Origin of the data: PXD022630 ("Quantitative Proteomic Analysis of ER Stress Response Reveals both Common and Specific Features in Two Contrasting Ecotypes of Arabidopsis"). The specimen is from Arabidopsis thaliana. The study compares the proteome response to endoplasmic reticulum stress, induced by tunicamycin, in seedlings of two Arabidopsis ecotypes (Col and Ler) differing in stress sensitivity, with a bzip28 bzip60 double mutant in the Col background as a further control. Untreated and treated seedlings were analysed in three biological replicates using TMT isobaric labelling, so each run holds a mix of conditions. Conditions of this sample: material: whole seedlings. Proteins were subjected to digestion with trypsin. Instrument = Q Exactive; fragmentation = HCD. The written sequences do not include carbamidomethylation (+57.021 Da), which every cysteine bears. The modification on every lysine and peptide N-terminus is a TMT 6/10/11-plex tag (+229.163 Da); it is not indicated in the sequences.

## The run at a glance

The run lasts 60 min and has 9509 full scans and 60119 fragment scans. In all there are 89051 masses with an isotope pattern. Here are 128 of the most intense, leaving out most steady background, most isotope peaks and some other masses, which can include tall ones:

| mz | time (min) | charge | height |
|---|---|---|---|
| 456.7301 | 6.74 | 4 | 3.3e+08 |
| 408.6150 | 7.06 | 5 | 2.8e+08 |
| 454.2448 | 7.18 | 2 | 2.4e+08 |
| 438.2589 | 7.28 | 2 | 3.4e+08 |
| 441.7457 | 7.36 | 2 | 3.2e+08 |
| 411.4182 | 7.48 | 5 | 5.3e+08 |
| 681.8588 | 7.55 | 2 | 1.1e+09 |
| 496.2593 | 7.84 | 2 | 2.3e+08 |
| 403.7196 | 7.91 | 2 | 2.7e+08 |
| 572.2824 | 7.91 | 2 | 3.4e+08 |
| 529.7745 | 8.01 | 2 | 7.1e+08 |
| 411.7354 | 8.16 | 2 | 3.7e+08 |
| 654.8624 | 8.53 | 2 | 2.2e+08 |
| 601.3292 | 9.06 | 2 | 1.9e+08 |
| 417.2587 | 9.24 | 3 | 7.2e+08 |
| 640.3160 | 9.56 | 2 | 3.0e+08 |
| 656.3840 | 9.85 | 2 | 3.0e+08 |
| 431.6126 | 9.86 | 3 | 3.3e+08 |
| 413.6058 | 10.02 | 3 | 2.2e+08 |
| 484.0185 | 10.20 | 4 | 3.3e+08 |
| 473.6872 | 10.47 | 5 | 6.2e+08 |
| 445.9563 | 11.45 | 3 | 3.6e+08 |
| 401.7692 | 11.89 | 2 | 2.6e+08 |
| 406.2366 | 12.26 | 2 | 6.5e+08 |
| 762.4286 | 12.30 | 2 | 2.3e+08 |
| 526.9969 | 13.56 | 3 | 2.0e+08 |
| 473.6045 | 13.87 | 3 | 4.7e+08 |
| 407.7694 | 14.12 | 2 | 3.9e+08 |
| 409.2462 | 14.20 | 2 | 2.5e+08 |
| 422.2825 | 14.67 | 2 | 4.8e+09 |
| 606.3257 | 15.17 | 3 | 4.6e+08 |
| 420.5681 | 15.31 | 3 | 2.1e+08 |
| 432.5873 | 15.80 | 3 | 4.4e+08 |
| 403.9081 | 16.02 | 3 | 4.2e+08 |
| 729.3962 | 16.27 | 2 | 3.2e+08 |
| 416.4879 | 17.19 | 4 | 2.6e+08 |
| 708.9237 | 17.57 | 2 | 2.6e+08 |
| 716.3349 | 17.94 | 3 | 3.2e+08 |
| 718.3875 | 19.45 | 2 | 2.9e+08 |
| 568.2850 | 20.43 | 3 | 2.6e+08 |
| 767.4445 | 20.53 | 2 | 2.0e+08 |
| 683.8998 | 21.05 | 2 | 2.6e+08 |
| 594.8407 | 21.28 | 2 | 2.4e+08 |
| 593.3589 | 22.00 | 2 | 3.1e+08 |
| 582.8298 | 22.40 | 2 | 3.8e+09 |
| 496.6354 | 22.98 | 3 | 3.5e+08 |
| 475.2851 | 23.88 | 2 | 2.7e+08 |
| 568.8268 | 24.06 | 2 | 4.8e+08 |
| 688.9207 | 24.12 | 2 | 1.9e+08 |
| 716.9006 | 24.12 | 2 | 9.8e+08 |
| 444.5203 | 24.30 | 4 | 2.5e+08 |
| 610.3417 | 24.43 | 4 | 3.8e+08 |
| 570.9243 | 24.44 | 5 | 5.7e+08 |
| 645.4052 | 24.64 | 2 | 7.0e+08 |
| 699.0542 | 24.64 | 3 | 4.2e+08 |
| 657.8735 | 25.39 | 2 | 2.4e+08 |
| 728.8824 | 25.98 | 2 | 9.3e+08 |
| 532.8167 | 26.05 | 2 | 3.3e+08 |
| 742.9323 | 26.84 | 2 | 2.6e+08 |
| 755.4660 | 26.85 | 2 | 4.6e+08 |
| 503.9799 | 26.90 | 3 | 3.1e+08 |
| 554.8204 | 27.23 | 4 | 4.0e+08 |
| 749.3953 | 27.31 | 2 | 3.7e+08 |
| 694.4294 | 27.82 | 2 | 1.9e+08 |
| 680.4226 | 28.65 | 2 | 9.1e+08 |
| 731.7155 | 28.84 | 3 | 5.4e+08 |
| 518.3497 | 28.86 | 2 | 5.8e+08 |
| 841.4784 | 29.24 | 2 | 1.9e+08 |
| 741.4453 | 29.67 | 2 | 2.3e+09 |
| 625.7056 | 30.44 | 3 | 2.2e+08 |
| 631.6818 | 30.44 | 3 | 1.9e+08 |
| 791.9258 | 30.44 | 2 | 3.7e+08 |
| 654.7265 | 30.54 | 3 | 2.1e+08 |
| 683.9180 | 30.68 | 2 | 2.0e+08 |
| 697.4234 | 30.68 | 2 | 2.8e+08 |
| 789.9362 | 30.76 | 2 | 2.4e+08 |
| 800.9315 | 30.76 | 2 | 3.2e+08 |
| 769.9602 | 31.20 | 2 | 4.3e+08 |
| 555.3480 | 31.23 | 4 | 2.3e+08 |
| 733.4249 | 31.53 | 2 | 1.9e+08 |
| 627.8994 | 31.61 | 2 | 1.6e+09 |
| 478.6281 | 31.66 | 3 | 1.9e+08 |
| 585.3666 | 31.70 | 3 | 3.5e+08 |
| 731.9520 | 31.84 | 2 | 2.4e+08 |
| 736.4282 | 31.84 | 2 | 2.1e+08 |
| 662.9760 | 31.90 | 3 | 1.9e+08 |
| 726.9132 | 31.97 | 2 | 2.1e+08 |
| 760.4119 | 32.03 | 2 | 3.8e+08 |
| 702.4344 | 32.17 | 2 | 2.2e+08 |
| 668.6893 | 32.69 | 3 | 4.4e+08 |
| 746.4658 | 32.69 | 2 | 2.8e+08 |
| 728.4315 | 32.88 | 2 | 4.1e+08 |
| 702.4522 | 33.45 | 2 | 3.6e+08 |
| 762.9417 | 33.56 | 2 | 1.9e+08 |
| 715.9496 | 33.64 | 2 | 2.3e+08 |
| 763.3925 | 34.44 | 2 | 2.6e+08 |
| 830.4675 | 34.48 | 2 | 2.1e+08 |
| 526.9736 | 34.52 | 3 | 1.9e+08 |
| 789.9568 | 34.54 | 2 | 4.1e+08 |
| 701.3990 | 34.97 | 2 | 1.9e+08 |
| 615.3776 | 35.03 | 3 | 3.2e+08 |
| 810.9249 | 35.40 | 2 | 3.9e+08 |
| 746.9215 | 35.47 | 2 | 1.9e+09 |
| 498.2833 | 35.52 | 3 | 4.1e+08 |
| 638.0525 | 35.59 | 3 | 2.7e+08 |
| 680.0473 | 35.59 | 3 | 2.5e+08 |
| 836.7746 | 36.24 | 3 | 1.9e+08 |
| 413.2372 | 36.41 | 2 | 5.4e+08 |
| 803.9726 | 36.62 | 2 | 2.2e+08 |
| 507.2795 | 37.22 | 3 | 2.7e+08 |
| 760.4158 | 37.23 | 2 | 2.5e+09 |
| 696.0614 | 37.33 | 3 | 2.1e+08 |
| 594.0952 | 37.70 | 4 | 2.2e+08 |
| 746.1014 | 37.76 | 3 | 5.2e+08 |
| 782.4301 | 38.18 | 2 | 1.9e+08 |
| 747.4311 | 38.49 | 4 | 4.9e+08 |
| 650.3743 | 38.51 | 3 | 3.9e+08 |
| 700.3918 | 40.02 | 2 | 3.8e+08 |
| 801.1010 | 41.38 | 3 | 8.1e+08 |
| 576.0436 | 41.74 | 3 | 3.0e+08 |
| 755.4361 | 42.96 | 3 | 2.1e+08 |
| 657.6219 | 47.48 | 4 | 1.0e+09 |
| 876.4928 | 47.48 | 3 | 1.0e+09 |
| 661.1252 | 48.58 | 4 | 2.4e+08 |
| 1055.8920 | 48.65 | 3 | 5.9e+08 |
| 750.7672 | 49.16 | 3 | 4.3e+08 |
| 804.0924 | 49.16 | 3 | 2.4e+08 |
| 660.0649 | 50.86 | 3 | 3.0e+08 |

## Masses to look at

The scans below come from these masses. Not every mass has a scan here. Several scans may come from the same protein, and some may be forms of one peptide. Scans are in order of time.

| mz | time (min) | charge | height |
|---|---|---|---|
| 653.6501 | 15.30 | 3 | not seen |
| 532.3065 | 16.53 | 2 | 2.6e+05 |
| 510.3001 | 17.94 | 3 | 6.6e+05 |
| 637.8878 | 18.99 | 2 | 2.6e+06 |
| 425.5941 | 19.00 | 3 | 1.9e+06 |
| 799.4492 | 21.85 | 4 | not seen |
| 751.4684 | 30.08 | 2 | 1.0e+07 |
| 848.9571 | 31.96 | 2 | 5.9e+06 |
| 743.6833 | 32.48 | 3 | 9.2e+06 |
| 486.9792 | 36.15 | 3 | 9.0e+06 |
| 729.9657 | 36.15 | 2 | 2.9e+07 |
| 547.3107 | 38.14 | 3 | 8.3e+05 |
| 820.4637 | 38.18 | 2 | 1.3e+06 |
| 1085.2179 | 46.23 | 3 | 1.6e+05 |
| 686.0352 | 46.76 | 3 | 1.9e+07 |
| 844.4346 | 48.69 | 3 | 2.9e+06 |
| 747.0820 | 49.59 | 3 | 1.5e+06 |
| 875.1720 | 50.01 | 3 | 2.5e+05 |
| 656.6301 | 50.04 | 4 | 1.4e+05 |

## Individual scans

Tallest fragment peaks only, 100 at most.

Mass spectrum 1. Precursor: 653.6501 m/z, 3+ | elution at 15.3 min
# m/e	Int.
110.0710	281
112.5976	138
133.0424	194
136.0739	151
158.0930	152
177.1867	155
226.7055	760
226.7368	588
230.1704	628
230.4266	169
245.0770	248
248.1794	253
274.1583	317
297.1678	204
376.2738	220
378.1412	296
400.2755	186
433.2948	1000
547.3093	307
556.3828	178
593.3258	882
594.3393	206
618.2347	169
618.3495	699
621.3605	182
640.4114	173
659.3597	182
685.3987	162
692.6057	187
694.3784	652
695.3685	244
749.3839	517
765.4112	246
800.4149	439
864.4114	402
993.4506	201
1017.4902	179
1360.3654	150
Call: GIM[Oxidation]AMDESNATCGK - confident
Protein: Fructose-bisphosphate aldolase 1, chloroplastic (FBA1, Q9SJU4)
Labelled peaks: 133.0424 Imm-C(cam); 230.1704 cleaved tag; 245.0770 internal DE; 297.1678 y3^2; 376.2738 y1; 400.2755 b2; 433.2948 y2; 547.3093 b3; 593.3258 y3; 594.3393 y3 isotope; 618.3495 b4; 694.3784 y4; 749.3839 b5; 765.4112 y5; 800.4149 b6-64; 864.4114 b6; 993.4506 b7

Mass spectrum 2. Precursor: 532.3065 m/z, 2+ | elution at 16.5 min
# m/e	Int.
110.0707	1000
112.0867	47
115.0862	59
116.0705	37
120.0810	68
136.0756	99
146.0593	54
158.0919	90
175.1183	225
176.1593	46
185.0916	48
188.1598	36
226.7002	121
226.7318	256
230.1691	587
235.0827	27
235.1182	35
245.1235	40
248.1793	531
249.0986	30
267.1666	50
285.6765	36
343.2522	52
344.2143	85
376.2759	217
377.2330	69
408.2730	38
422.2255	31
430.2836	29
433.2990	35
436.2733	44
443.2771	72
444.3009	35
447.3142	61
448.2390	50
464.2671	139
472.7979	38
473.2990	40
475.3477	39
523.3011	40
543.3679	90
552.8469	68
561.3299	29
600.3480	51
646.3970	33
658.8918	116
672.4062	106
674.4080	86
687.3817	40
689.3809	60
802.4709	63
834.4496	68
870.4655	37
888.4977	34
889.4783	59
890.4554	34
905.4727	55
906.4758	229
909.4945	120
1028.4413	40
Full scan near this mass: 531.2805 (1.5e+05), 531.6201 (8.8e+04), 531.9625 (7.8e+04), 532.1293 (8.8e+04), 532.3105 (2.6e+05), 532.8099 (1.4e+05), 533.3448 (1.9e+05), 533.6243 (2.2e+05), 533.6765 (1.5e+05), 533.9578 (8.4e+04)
Call: FSPLQSR - probable
Protein: AP-5 complex subunit mu (AP5M, Q8W0Z6)
Labelled peaks: 112.0867 Imm-R-17; 120.0810 Imm-F; 158.0919 y1-17; 175.1183 y1; 230.1691 cleaved tag; 245.1235 y2-17; 377.2330 b1; 436.2733 a2; 464.2671 b2; 523.3011 precursor-18^2; 561.3299 b3; 600.3480 y5; 674.4080 b4; 687.3817 y6; 802.4709 b5; 889.4783 b6

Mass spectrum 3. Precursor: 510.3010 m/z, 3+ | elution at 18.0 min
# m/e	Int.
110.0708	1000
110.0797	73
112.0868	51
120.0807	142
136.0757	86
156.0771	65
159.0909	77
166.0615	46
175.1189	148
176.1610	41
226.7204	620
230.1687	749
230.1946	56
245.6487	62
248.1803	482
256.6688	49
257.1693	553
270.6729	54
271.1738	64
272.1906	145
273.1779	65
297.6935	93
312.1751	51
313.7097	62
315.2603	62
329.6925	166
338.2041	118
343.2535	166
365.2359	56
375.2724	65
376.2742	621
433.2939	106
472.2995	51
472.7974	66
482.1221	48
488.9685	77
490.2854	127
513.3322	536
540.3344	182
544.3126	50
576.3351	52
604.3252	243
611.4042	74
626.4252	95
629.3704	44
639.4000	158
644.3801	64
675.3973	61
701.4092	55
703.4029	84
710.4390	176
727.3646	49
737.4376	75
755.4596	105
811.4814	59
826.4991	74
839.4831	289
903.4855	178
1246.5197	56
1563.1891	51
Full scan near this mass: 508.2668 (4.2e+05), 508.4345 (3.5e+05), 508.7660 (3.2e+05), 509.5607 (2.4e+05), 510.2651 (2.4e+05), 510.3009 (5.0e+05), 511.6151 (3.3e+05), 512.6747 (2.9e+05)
Call: LM[Oxidation]NVAEIHK - confident
Protein: Molybdate-anion transporter (Q9SGV0)
Labelled peaks: 110.0708 Imm-H; 230.1687 cleaved tag; 257.1693 y2^2; 313.7097 y3^2; 315.2603 a1; 343.2535 b1; 376.2742 y1; 488.9685 precursor-64^3; 490.2854 b2; 513.3322 y2; 540.3344 b3-64; 576.3351 a3; 604.3252 b3; 626.4252 y3; 639.4000 b4-64; 675.3973 a4; 703.4029 b4; 710.4390 b5-64; 737.4376 y4-18; 755.4596 y4; 826.4991 y5; 839.4831 b6-64; 903.4855 b6

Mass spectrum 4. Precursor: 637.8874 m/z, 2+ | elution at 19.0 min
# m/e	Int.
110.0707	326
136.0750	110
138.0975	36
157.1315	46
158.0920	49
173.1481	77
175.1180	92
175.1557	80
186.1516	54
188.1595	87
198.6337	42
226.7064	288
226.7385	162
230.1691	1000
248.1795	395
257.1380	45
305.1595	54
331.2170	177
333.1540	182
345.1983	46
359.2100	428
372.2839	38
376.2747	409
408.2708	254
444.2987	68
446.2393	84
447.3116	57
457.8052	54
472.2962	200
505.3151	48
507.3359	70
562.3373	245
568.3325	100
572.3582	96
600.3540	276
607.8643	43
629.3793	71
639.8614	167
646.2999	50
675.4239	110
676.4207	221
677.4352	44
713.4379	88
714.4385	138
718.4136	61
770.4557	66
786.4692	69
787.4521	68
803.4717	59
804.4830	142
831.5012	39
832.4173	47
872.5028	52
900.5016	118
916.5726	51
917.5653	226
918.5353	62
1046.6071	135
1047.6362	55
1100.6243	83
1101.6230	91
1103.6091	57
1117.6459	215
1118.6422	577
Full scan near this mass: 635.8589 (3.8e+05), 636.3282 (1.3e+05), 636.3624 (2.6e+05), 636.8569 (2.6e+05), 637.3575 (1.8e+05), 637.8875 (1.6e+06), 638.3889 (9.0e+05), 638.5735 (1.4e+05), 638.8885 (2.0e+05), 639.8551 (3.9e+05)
Call: ELQIGEK - confident
Protein: Ras-related protein RABG3a (RABG3A, Q948K8)
Labelled peaks: 230.1691 cleaved tag; 331.2170 a1; 359.2100 b1; 376.2747 y1; 444.2987 a2; 472.2962 b2; 505.3151 y2; 562.3373 y3; 572.3582 a3; 600.3540 b3; 629.3793 precursor-17^2; 675.4239 y4; 713.4379 b4; 770.4557 b5; 803.4717 y5; 916.5726 y6

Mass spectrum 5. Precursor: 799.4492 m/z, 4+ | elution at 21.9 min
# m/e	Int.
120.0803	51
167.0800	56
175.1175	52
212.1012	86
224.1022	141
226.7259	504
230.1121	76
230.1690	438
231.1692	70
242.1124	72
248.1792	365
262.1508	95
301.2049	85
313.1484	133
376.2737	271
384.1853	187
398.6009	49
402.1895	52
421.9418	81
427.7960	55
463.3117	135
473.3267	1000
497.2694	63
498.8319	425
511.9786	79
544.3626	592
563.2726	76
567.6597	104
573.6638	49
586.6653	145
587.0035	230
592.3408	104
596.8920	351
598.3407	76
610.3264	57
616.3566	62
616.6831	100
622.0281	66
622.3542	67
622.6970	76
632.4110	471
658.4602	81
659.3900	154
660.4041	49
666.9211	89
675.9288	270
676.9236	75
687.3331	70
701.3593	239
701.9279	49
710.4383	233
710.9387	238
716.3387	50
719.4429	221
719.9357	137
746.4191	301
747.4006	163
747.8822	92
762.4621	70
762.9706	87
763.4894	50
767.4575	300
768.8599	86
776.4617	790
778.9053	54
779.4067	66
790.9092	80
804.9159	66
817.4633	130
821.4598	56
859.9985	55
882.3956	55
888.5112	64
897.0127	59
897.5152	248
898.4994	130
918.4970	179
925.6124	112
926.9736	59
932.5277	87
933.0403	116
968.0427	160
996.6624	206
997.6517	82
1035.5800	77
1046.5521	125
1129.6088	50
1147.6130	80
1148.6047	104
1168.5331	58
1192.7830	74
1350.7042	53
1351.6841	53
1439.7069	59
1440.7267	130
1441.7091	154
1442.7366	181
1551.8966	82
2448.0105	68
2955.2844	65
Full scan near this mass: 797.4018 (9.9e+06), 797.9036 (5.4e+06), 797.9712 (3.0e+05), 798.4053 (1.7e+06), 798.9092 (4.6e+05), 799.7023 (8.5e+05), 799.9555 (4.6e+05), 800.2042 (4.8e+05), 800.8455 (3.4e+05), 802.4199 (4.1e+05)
Call: AKPVAAPVASSNPSGAAITGATASDAPK - confident
Protein: AP-5 complex subunit mu (AP5M, Q8W0Z6)
Labelled peaks: 212.1012 internal NP; 224.1022 internal PSG-18; 230.1121 internal TGA; 230.1690 cleaved tag; 231.1692 cleaved tag isotope; 242.1124 internal PSG; 301.2049 b1; 313.1484 internal PSGA; 376.2737 y1; 384.1853 internal PSGAA; 427.7960 b4^2; 463.3117 b5^2; 473.3267 y2; 497.2694 internal PSGAAI; 498.8319 b6^2; 544.3626 y3; 596.8920 b8^2; 632.4110 b9^2; 658.4602 b2; 659.3900 y4; 660.4041 y4 isotope; 666.9211 b10-18^2; 675.9288 b10^2; 710.4383 b11-18^2; 710.9387 b11-17^2; 719.4429 b11^2; 719.9357 b11^2 isotope; 746.4191 y5; 767.4575 b12-18^2; 776.4617 b12^2; 817.4633 y6; 859.9985 b14-17^2; 888.5112 b15-17^2; 897.0127 b15^2; 918.4970 y7; 925.6124 b5; 932.5277 b16^2; 933.0403 b16^2 isotope; 968.0427 b17^2; 996.6624 b6; 997.6517 b6 isotope; 1046.5521 y9; 1129.6088 y10-18; 1147.6130 y10; 1148.6047 y10 isotope; 1192.7830 b8; 1551.8966 b12

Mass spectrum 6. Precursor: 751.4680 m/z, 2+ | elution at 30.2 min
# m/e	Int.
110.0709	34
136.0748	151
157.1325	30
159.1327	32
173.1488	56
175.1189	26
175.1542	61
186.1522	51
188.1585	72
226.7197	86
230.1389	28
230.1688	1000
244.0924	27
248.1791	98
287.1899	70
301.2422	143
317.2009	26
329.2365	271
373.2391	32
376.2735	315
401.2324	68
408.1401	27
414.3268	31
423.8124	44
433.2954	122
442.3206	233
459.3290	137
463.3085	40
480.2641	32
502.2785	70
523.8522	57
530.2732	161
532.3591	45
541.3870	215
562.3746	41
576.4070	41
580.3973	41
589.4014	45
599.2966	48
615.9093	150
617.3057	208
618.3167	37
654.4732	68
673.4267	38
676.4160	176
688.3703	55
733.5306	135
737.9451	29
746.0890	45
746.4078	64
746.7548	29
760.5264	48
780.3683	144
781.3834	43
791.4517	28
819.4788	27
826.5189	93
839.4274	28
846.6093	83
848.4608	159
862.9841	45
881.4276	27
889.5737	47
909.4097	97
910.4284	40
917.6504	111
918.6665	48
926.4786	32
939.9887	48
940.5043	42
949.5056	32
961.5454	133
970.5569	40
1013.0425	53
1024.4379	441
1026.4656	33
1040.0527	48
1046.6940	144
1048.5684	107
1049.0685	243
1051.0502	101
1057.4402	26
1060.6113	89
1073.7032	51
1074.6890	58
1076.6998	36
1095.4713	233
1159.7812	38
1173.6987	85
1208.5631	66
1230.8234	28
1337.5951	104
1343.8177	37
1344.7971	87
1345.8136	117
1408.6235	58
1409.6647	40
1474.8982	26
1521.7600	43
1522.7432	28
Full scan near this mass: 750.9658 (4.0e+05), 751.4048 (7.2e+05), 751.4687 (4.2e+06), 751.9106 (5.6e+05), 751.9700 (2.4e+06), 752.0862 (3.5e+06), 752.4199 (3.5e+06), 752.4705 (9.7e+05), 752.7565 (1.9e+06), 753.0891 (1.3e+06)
Call: VIVLGDSGVGK - confident
Protein: Ras-related protein RABG3a (RABG3A, Q948K8) (or a close relative)
Labelled peaks: 230.1688 cleaved tag; 301.2422 a1; 329.2365 b1; 376.2735 y1; 414.3268 a2; 433.2954 y2; 442.3206 b2; 532.3591 y3; 541.3870 b3; 654.4732 b4; 676.4160 y5; 826.5189 b6; 848.4608 y7; 961.5454 y8; 1060.6113 y9; 1173.6987 y10
Likely also present: GNESYEDAIEALKK, charge 3, m/z 752.09; its peaks: 401.2324 b2; 530.2732 b3; 617.3057 b4; 733.5306 y2; 780.3683 b5; 846.6093 y3; 909.4097 b6; 917.6504 y4; 1024.4379 b7; 1046.6940 y5; 1095.4713 b8; 1159.7812 y6; 1208.5631 b9; 1230.8234 y7; 1337.5951 b10; 1408.6235 b11; 1474.8982 y9

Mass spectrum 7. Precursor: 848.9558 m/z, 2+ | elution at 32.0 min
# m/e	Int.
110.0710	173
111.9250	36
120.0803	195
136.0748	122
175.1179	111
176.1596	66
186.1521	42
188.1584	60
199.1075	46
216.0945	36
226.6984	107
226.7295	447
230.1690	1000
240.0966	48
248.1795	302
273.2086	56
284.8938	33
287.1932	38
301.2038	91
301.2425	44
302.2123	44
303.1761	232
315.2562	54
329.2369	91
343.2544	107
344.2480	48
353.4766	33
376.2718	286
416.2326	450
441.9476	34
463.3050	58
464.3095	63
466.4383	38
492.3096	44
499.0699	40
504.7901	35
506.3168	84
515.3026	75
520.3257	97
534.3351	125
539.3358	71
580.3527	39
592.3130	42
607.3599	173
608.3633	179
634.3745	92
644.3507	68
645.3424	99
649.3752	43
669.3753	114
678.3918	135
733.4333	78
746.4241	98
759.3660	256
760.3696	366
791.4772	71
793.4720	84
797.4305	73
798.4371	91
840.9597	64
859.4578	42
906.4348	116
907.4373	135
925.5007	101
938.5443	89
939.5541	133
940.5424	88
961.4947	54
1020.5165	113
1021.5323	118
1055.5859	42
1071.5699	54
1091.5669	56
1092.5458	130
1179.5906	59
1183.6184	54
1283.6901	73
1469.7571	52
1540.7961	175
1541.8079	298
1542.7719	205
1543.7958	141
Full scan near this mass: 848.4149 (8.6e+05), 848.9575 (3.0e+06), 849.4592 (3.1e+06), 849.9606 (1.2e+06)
Call: ADVEDFLASGSK - confident
Protein: Dihydrolipoyllysine-residue acetyltransferase component 2 of pyruvate dehydrogenase complex, mitochondrial (At3g13930, Q8RWN9)
Labelled peaks: 120.0803 Imm-F; 216.0945 internal ASG; 230.1690 cleaved tag; 273.2086 a1; 301.2038 b1; 302.2123 b1 isotope; 376.2718 y1; 416.2326 b2; 463.3050 y2; 515.3026 b3; 520.3257 y3; 607.3599 y4; 644.3507 b4; 678.3918 y5; 759.3660 b5; 791.4772 y6; 906.4348 b6; 938.5443 y7
Likely also present: IYYQQFEEQQTQSLIDQR, charge 3, m/z 849.42; its peaks: 175.1179 y1; 303.1761 y2; 506.3168 b2; 669.3753 b3; 797.4305 b4; 859.4578 y7; 925.5007 b5

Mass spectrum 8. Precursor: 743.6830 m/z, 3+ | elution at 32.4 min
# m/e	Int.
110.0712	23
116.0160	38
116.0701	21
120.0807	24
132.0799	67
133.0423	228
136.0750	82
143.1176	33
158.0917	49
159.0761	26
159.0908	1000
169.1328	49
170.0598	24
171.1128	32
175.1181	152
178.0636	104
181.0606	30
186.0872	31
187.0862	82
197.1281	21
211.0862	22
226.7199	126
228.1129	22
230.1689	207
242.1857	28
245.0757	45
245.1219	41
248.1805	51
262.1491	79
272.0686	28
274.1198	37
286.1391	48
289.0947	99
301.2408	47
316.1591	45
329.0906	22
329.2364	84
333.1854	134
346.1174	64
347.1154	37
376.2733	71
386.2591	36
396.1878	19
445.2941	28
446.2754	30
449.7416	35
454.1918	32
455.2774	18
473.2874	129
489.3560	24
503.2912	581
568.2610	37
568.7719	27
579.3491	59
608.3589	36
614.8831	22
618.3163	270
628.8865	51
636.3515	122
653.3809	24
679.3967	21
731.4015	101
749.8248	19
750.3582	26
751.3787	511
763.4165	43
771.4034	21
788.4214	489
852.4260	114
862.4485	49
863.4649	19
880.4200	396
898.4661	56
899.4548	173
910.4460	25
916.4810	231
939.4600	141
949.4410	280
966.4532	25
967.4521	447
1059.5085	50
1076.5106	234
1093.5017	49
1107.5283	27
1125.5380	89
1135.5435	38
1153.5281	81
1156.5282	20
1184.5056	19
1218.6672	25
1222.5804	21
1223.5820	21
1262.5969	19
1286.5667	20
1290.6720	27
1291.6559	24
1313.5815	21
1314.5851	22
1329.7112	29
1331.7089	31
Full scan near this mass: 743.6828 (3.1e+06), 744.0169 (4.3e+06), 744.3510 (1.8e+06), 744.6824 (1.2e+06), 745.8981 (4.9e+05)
Call: VGSYDESWCQGLDGLASR - confident
Protein: Fructose-bisphosphate aldolase 1, chloroplastic (FBA1, Q9SJU4)
Labelled peaks: 133.0423 Imm-C(cam); 136.0750 Imm-Y; 143.1176 internal GL-28; 158.0917 y1-17; 159.0761 internal AS; 159.0908 Imm-W; 171.1128 internal GL; 175.1181 y1; 186.0872 internal QG; 230.1689 cleaved tag; 245.0757 internal DE; 245.1219 y2-17; 262.1491 y2; 274.1198 internal SW; 286.1391 internal GLD; 289.0947 internal CQ; 301.2408 a1; 316.1591 y3-17; 329.2364 b1; 333.1854 y3; 346.1174 internal CQG; 347.1154 internal WC; 386.2591 b2; 445.2941 a3; 449.7416 y9-18^2; 455.2774 b3-18; 473.2874 b3; 503.2912 y5; 608.3589 a4; 618.3163 y6; 636.3515 b4; 731.4015 y7; 751.3787 b5; 771.4034 y8-17; 788.4214 y8; 852.4260 a6; 880.4200 b6; 898.4661 y9-18; 899.4548 y9-17; 916.4810 y9; 939.4600 a7; 949.4410 b7-18; 967.4521 b7; 1076.5106 y10; 1125.5380 a8; 1153.5281 b8; 1262.5969 y11

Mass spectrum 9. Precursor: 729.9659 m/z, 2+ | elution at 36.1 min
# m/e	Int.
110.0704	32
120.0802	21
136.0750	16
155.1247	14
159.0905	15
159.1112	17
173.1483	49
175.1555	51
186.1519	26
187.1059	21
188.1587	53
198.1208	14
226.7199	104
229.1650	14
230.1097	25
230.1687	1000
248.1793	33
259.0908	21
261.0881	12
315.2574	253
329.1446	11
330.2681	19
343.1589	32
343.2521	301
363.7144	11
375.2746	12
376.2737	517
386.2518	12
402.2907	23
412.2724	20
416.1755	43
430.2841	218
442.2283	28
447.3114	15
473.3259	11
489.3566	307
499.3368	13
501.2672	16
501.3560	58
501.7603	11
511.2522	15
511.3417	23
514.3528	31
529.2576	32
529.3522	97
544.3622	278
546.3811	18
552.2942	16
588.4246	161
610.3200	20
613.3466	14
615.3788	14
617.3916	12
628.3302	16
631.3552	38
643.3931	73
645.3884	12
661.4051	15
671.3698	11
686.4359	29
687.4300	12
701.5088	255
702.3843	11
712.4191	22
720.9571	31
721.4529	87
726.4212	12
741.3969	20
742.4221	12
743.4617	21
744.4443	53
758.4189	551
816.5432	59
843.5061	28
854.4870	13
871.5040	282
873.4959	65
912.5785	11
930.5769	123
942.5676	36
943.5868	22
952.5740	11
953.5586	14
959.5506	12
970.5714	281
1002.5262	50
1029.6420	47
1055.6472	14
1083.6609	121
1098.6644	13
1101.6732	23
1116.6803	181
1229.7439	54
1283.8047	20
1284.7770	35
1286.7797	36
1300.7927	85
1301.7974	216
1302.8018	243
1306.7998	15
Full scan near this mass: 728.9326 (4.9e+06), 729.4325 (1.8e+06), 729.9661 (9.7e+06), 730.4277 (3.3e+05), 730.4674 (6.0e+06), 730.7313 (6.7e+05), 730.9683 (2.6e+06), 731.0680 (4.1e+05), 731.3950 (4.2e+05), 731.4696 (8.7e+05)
Call: ISVNDLVIK - confident
Protein: Dihydrolipoyllysine-residue acetyltransferase component 2 of pyruvate dehydrogenase complex, mitochondrial (At3g13930, Q8RWN9)
Labelled peaks: 159.1112 internal SV-28; 187.1059 internal SV; 230.1687 cleaved tag; 315.2574 a1; 329.1446 internal VND; 343.1589 internal NDL; 343.2521 b1; 376.2737 y1; 402.2907 a2; 412.2724 b2-18; 416.1755 internal SVND; 430.2841 b2; 442.2283 internal VNDL; 489.3566 y2; 501.3560 a3; 511.3417 b3-18; 529.3522 b3; 588.4246 y3; 643.3931 b4; 701.5088 y4; 720.9571 precursor-18^2; 721.4529 precursor-17^2; 741.3969 b5-17; 758.4189 b5; 843.5061 a6; 871.5040 b6; 930.5769 y6; 942.5676 a7; 943.5868 a7 isotope; 970.5714 b7; 1029.6420 y7; 1055.6472 a8; 1083.6609 b8; 1098.6644 y8-18; 1116.6803 y8

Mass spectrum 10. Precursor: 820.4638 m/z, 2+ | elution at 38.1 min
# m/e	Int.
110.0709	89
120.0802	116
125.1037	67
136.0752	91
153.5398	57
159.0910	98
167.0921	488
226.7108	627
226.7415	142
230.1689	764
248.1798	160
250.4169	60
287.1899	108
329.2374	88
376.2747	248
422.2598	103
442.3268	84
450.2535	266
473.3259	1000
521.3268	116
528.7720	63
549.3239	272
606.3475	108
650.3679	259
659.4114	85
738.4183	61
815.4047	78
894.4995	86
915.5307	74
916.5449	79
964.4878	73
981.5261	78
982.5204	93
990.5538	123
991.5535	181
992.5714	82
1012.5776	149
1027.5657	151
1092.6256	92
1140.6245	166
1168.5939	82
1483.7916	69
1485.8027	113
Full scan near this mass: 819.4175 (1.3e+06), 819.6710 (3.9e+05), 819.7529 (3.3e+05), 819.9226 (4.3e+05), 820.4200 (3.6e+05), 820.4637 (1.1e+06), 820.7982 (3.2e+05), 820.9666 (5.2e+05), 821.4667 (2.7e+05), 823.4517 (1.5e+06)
Call: GYVTPFSWPK - confident
Protein: Probable methyltransferase PMT2 (At1g26850, B9DFI7)
Labelled peaks: 120.0802 Imm-F; 136.0752 Imm-Y; 159.0910 Imm-W; 230.1689 cleaved tag; 287.1899 b1; 376.2747 y1; 422.2598 a2; 450.2535 b2; 473.3259 y2; 521.3268 a3; 549.3239 b3; 650.3679 b4; 659.4114 y3; 894.4995 b6; 981.5261 b7; 982.5204 b7 isotope; 990.5538 y6

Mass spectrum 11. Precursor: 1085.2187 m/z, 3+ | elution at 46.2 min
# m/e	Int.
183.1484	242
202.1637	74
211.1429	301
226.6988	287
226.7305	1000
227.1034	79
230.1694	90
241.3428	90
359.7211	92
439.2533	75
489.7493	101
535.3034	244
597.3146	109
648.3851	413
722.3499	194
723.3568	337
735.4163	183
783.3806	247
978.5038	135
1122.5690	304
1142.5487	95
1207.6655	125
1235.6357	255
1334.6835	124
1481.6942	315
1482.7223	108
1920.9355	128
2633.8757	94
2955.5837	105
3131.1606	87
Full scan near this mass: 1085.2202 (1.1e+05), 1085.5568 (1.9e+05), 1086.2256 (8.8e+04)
Call: YAAISQDSGLVPIVEPEIMLDGEHGIDR - probable
Protein: Fructose-bisphosphate aldolase 1, chloroplastic (FBA1, Q9SJU4)
Labelled peaks: 183.1484 internal PI-28; 211.1429 internal PI; 227.1034 internal EP; 230.1694 cleaved tag; 439.2533 internal PIVE; 535.3034 b3; 597.3146 y5; 648.3851 b4; 735.4163 b5; 783.3806 y7; 978.5038 b7; 1122.5690 b9; 1142.5487 y10; 1235.6357 b10; 1334.6835 b11; 1481.6942 y13; 1482.7223 b26^2

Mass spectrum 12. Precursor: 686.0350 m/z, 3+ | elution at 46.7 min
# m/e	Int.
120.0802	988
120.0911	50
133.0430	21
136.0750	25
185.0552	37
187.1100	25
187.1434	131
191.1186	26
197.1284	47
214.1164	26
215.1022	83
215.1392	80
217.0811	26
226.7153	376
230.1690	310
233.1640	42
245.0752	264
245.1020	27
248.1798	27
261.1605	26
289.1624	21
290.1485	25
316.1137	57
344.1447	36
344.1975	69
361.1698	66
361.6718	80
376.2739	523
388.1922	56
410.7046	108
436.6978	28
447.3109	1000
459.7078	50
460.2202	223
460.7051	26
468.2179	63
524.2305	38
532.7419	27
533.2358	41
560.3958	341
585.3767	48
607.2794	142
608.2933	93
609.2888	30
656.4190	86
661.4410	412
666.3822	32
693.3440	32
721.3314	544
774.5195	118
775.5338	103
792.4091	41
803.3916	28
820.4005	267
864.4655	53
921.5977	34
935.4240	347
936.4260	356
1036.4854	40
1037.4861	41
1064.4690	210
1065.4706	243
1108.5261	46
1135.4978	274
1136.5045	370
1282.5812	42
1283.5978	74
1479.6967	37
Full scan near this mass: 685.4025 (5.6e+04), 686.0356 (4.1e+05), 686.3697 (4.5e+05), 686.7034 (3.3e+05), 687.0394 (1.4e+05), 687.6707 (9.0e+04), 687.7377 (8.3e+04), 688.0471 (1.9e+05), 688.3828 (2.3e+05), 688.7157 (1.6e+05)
Call: DDFNVDEAFLTIAK - confident
Protein: Ras-related protein RABG3a (RABG3A, Q948K8)
Labelled peaks: 120.0802 Imm-F; 187.1100 internal VD-28; 187.1434 internal LT-28; 197.1284 internal LT-18; 214.1164 internal NV; 215.1022 internal VD; 215.1392 internal LT; 217.0811 internal DE-28; 230.1690 cleaved tag; 233.1640 internal FL-28; 245.0752 internal DE; 261.1605 internal FL; 316.1137 internal DEA; 344.1447 internal VDE; 376.2739 y1; 447.3109 y2; 460.2202 b2; 560.3958 y3; 607.2794 b3; 608.2933 b3 isotope; 609.2888 b3 2nd isotope; 661.4410 y4; 693.3440 a4; 721.3314 b4; 774.5195 y5; 775.5338 y5 isotope; 792.4091 a5; 820.4005 b5; 921.5977 y6; 935.4240 b6; 936.4260 b6 isotope; 1036.4854 a7; 1037.4861 a7 isotope; 1064.4690 b7; 1065.4706 b7 isotope; 1135.4978 b8; 1136.5045 b8 isotope; 1282.5812 b9; 1479.6967 b11-17

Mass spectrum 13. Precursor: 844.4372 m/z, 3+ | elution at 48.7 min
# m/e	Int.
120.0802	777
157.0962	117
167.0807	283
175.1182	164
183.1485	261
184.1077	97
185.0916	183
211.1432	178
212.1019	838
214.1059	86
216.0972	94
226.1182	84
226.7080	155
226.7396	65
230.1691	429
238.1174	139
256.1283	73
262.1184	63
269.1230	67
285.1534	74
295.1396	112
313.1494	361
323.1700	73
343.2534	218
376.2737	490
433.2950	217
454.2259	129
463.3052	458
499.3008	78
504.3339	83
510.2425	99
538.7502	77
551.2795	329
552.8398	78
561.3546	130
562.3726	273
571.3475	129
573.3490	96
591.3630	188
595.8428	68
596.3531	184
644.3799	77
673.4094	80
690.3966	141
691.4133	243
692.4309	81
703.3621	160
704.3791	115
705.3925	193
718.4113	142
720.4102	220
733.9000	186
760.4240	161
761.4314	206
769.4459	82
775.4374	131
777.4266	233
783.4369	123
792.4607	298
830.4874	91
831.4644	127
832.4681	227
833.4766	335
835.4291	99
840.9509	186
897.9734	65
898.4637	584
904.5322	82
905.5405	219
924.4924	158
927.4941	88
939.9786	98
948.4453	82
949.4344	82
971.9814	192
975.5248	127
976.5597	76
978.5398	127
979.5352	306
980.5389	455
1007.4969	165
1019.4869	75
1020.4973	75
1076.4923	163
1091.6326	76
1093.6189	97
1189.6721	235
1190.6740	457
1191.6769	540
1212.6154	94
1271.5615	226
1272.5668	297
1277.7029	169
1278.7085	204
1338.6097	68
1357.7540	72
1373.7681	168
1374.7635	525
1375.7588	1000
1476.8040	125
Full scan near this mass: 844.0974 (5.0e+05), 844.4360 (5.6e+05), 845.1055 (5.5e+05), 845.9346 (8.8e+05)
Call: NIMDMNAGFGGFAAALESQK picked at isotope +1 - probable
Protein: Probable methyltransferase PMT2 (At1g26850, B9DFI7)
Labelled peaks: 120.0802 Imm-F; 230.1691 cleaved tag; 376.2737 y1; 504.3339 y2; 573.3490 y3-18; 591.3630 y3; 703.3621 b4; 720.4102 y4; 833.4766 y5; 904.5322 y6; 905.5405 y6 isotope; 948.4453 b6; 949.4344 b6 isotope; 971.9814 y17^2; 1019.4869 b7; 1020.4973 b7 isotope; 1076.4923 b8

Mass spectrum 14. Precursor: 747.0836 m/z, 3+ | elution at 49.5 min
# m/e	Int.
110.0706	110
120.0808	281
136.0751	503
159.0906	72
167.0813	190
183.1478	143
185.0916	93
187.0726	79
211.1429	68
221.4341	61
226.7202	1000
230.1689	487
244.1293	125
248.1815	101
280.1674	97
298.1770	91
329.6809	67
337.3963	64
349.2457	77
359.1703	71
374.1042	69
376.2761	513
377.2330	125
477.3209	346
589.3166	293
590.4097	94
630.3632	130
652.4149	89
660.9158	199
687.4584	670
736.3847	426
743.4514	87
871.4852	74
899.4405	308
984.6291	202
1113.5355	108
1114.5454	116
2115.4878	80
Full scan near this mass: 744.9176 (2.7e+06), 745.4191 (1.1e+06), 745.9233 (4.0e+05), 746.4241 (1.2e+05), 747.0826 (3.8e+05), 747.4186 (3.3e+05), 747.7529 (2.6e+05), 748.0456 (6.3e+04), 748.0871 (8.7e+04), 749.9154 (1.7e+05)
Call: FPDFYVDAAPSLPITK - confident
Protein: hypothetical protein (AT9943_LOCUS18907, A0A7G2F945)
Labelled peaks: 120.0808 Imm-F; 136.0751 Imm-Y; 167.0813 internal PS-18; 183.1478 internal LP-28; 185.0916 internal PS; 187.0726 internal DA; 211.1429 internal LP; 230.1689 cleaved tag; 280.1674 internal PSL-18; 298.1770 internal PSL; 349.2457 a1; 376.2761 y1; 377.2330 b1; 477.3209 y2; 589.3166 b3; 590.4097 y3; 687.4584 y4; 736.3847 b4; 899.4405 b5; 984.6291 y7; 1113.5355 b7; 1114.5454 b7 isotope

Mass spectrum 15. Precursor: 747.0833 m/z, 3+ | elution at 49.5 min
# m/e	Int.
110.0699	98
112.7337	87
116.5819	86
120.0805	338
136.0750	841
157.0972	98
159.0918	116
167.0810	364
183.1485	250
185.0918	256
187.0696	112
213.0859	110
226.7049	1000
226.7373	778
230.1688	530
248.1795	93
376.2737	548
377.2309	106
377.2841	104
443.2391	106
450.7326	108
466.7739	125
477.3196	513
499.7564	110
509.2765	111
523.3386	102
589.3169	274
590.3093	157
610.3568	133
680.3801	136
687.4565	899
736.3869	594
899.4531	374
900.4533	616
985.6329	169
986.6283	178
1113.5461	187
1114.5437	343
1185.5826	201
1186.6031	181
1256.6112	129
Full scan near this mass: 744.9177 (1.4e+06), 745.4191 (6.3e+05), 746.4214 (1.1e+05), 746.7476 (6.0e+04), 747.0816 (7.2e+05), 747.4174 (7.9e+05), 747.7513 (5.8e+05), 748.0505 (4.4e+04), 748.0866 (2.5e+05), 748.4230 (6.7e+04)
The same precursor as scan 14 and at about the same time. The peaks in common include that scan's b1, b3, b4, b5, b7, y1, y2 and y4.
Call: FPDFYVDAAPSLPITK - confident
Protein: hypothetical protein (AT9943_LOCUS18907, A0A7G2F945)
Labelled peaks: 120.0805 Imm-F; 136.0750 Imm-Y; 157.0972 internal PS-28; 167.0810 internal PS-18; 185.0918 internal PS; 187.0696 internal DA; 213.0859 internal PD; 230.1688 cleaved tag; 376.2737 y1; 377.2309 b1; 377.2841 y1 isotope; 477.3196 y2; 589.3169 b3; 687.4565 y4; 736.3869 b4; 899.4531 b5; 1113.5461 b7

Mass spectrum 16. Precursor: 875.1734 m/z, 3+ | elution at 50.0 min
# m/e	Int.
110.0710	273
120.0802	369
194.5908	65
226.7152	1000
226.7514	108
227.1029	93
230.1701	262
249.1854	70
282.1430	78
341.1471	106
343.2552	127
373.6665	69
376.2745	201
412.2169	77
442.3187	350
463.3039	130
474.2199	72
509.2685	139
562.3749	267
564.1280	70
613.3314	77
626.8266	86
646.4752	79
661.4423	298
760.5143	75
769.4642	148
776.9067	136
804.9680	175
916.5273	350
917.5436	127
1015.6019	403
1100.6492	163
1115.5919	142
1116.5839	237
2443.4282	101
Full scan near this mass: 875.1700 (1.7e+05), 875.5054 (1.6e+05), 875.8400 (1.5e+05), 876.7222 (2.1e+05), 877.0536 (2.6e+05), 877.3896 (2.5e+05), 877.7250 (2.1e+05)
Call: LVPETFVPPSLNPENVVVSK - confident
Protein: Alpha/beta hydrolase fold-3 domain-containing protein (AXX17_At1g20140, A0A178WHF8)
Labelled peaks: 120.0802 Imm-F; 227.1029 internal PE; 230.1701 cleaved tag; 282.1430 internal PPS; 341.1471 internal NPE; 343.2552 b1; 376.2745 y1; 412.2169 internal PSLN; 442.3187 b2; 463.3039 y2; 509.2685 internal PPSLN; 562.3749 y3; 661.4423 y4; 760.5143 y5; 769.4642 b5; 804.9680 y13^2; 916.5273 b6; 917.5436 b6 isotope; 1015.6019 b7; 1100.6492 y8

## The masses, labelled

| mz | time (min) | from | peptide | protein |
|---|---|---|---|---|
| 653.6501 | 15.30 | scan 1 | GIM[Oxidation]AMDESNATCGK | FBA1 |
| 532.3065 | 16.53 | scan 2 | FSPLQSR | AP5M |
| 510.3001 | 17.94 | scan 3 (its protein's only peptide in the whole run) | LM[Oxidation]NVAEIHK | Molybdate-anion transporter (Q9SGV0) (rests on one peptide) |
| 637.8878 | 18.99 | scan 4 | ELQIGEK | RABG3A |
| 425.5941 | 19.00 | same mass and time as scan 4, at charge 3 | ELQIGEK | RABG3A |
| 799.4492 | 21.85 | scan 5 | AKPVAAPVASSNPSGAAITGATASDAPK | AP5M |
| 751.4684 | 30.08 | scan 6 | VIVLGDSGVGK | RABG3A (or a close relative) |
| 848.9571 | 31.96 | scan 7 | ADVEDFLASGSK | At3g13930 |
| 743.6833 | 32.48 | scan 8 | VGSYDESWCQGLDGLASR | FBA1 |
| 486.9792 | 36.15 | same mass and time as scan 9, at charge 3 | ISVNDLVIK | At3g13930 |
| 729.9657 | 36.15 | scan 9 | ISVNDLVIK | At3g13930 |
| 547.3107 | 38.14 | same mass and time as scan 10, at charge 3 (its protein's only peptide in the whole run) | GYVTPFSWPK | At1g26850 (rests on one peptide) |
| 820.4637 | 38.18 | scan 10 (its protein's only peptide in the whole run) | GYVTPFSWPK | At1g26850 (rests on one peptide) |
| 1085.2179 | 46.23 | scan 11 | YAAISQDSGLVPIVEPEIMLDGEHGIDR | FBA1 |
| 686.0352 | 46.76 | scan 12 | DDFNVDEAFLTIAK | RABG3A |
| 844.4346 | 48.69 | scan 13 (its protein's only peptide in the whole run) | NIMDMNAGFGGFAAALESQK picked at isotope +1 | At1g26850 (rests on one peptide) |
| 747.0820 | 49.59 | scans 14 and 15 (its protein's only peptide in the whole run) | FPDFYVDAAPSLPITK | hypothetical protein (A0A7G2F945) (rests on one peptide) |
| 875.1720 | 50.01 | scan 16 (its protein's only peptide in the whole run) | LVPETFVPPSLNPENVVVSK | Alpha/beta hydrolase fold-3 domain-containing protein (A0A178WHF8) (rests on one peptide) |
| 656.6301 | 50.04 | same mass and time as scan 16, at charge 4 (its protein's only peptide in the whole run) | LVPETFVPPSLNPENVVVSK | Alpha/beta hydrolase fold-3 domain-containing protein (A0A178WHF8) (rests on one peptide) |

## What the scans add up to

- Scans 1, 8 and 11: 3 peptides of Fructose-bisphosphate aldolase 1, chloroplastic (FBA1, Q9SJU4). These scans cover residues 69-82, 156-173 and 212-239 of its 399 residues.
- Scans 2 and 5: 2 peptides of AP-5 complex subunit mu (AP5M, Q8W0Z6). These scans cover residues 219-246 and 500-506 of its 613 residues.
- Scans 4, 6 and 12: 3 peptides of Ras-related protein RABG3a (RABG3A, Q948K8). These scans cover residues 11-21, 49-55 and 161-174 of its 206 residues. 1 of the peptides could also come from a close relative.
- Scans 7 and 9: 2 peptides of Dihydrolipoyllysine-residue acetyltransferase component 2 of pyruvate dehydrogenase complex, mitochondrial (At3g13930, Q8RWN9). These scans cover residues 279-290 and 365-373 of its 539 residues.
- Scans 10 and 13: 2 peptides of Probable methyltransferase PMT2 (At1g26850, B9DFI7). These scans cover residues 136-145 and 466-485 of its 616 residues.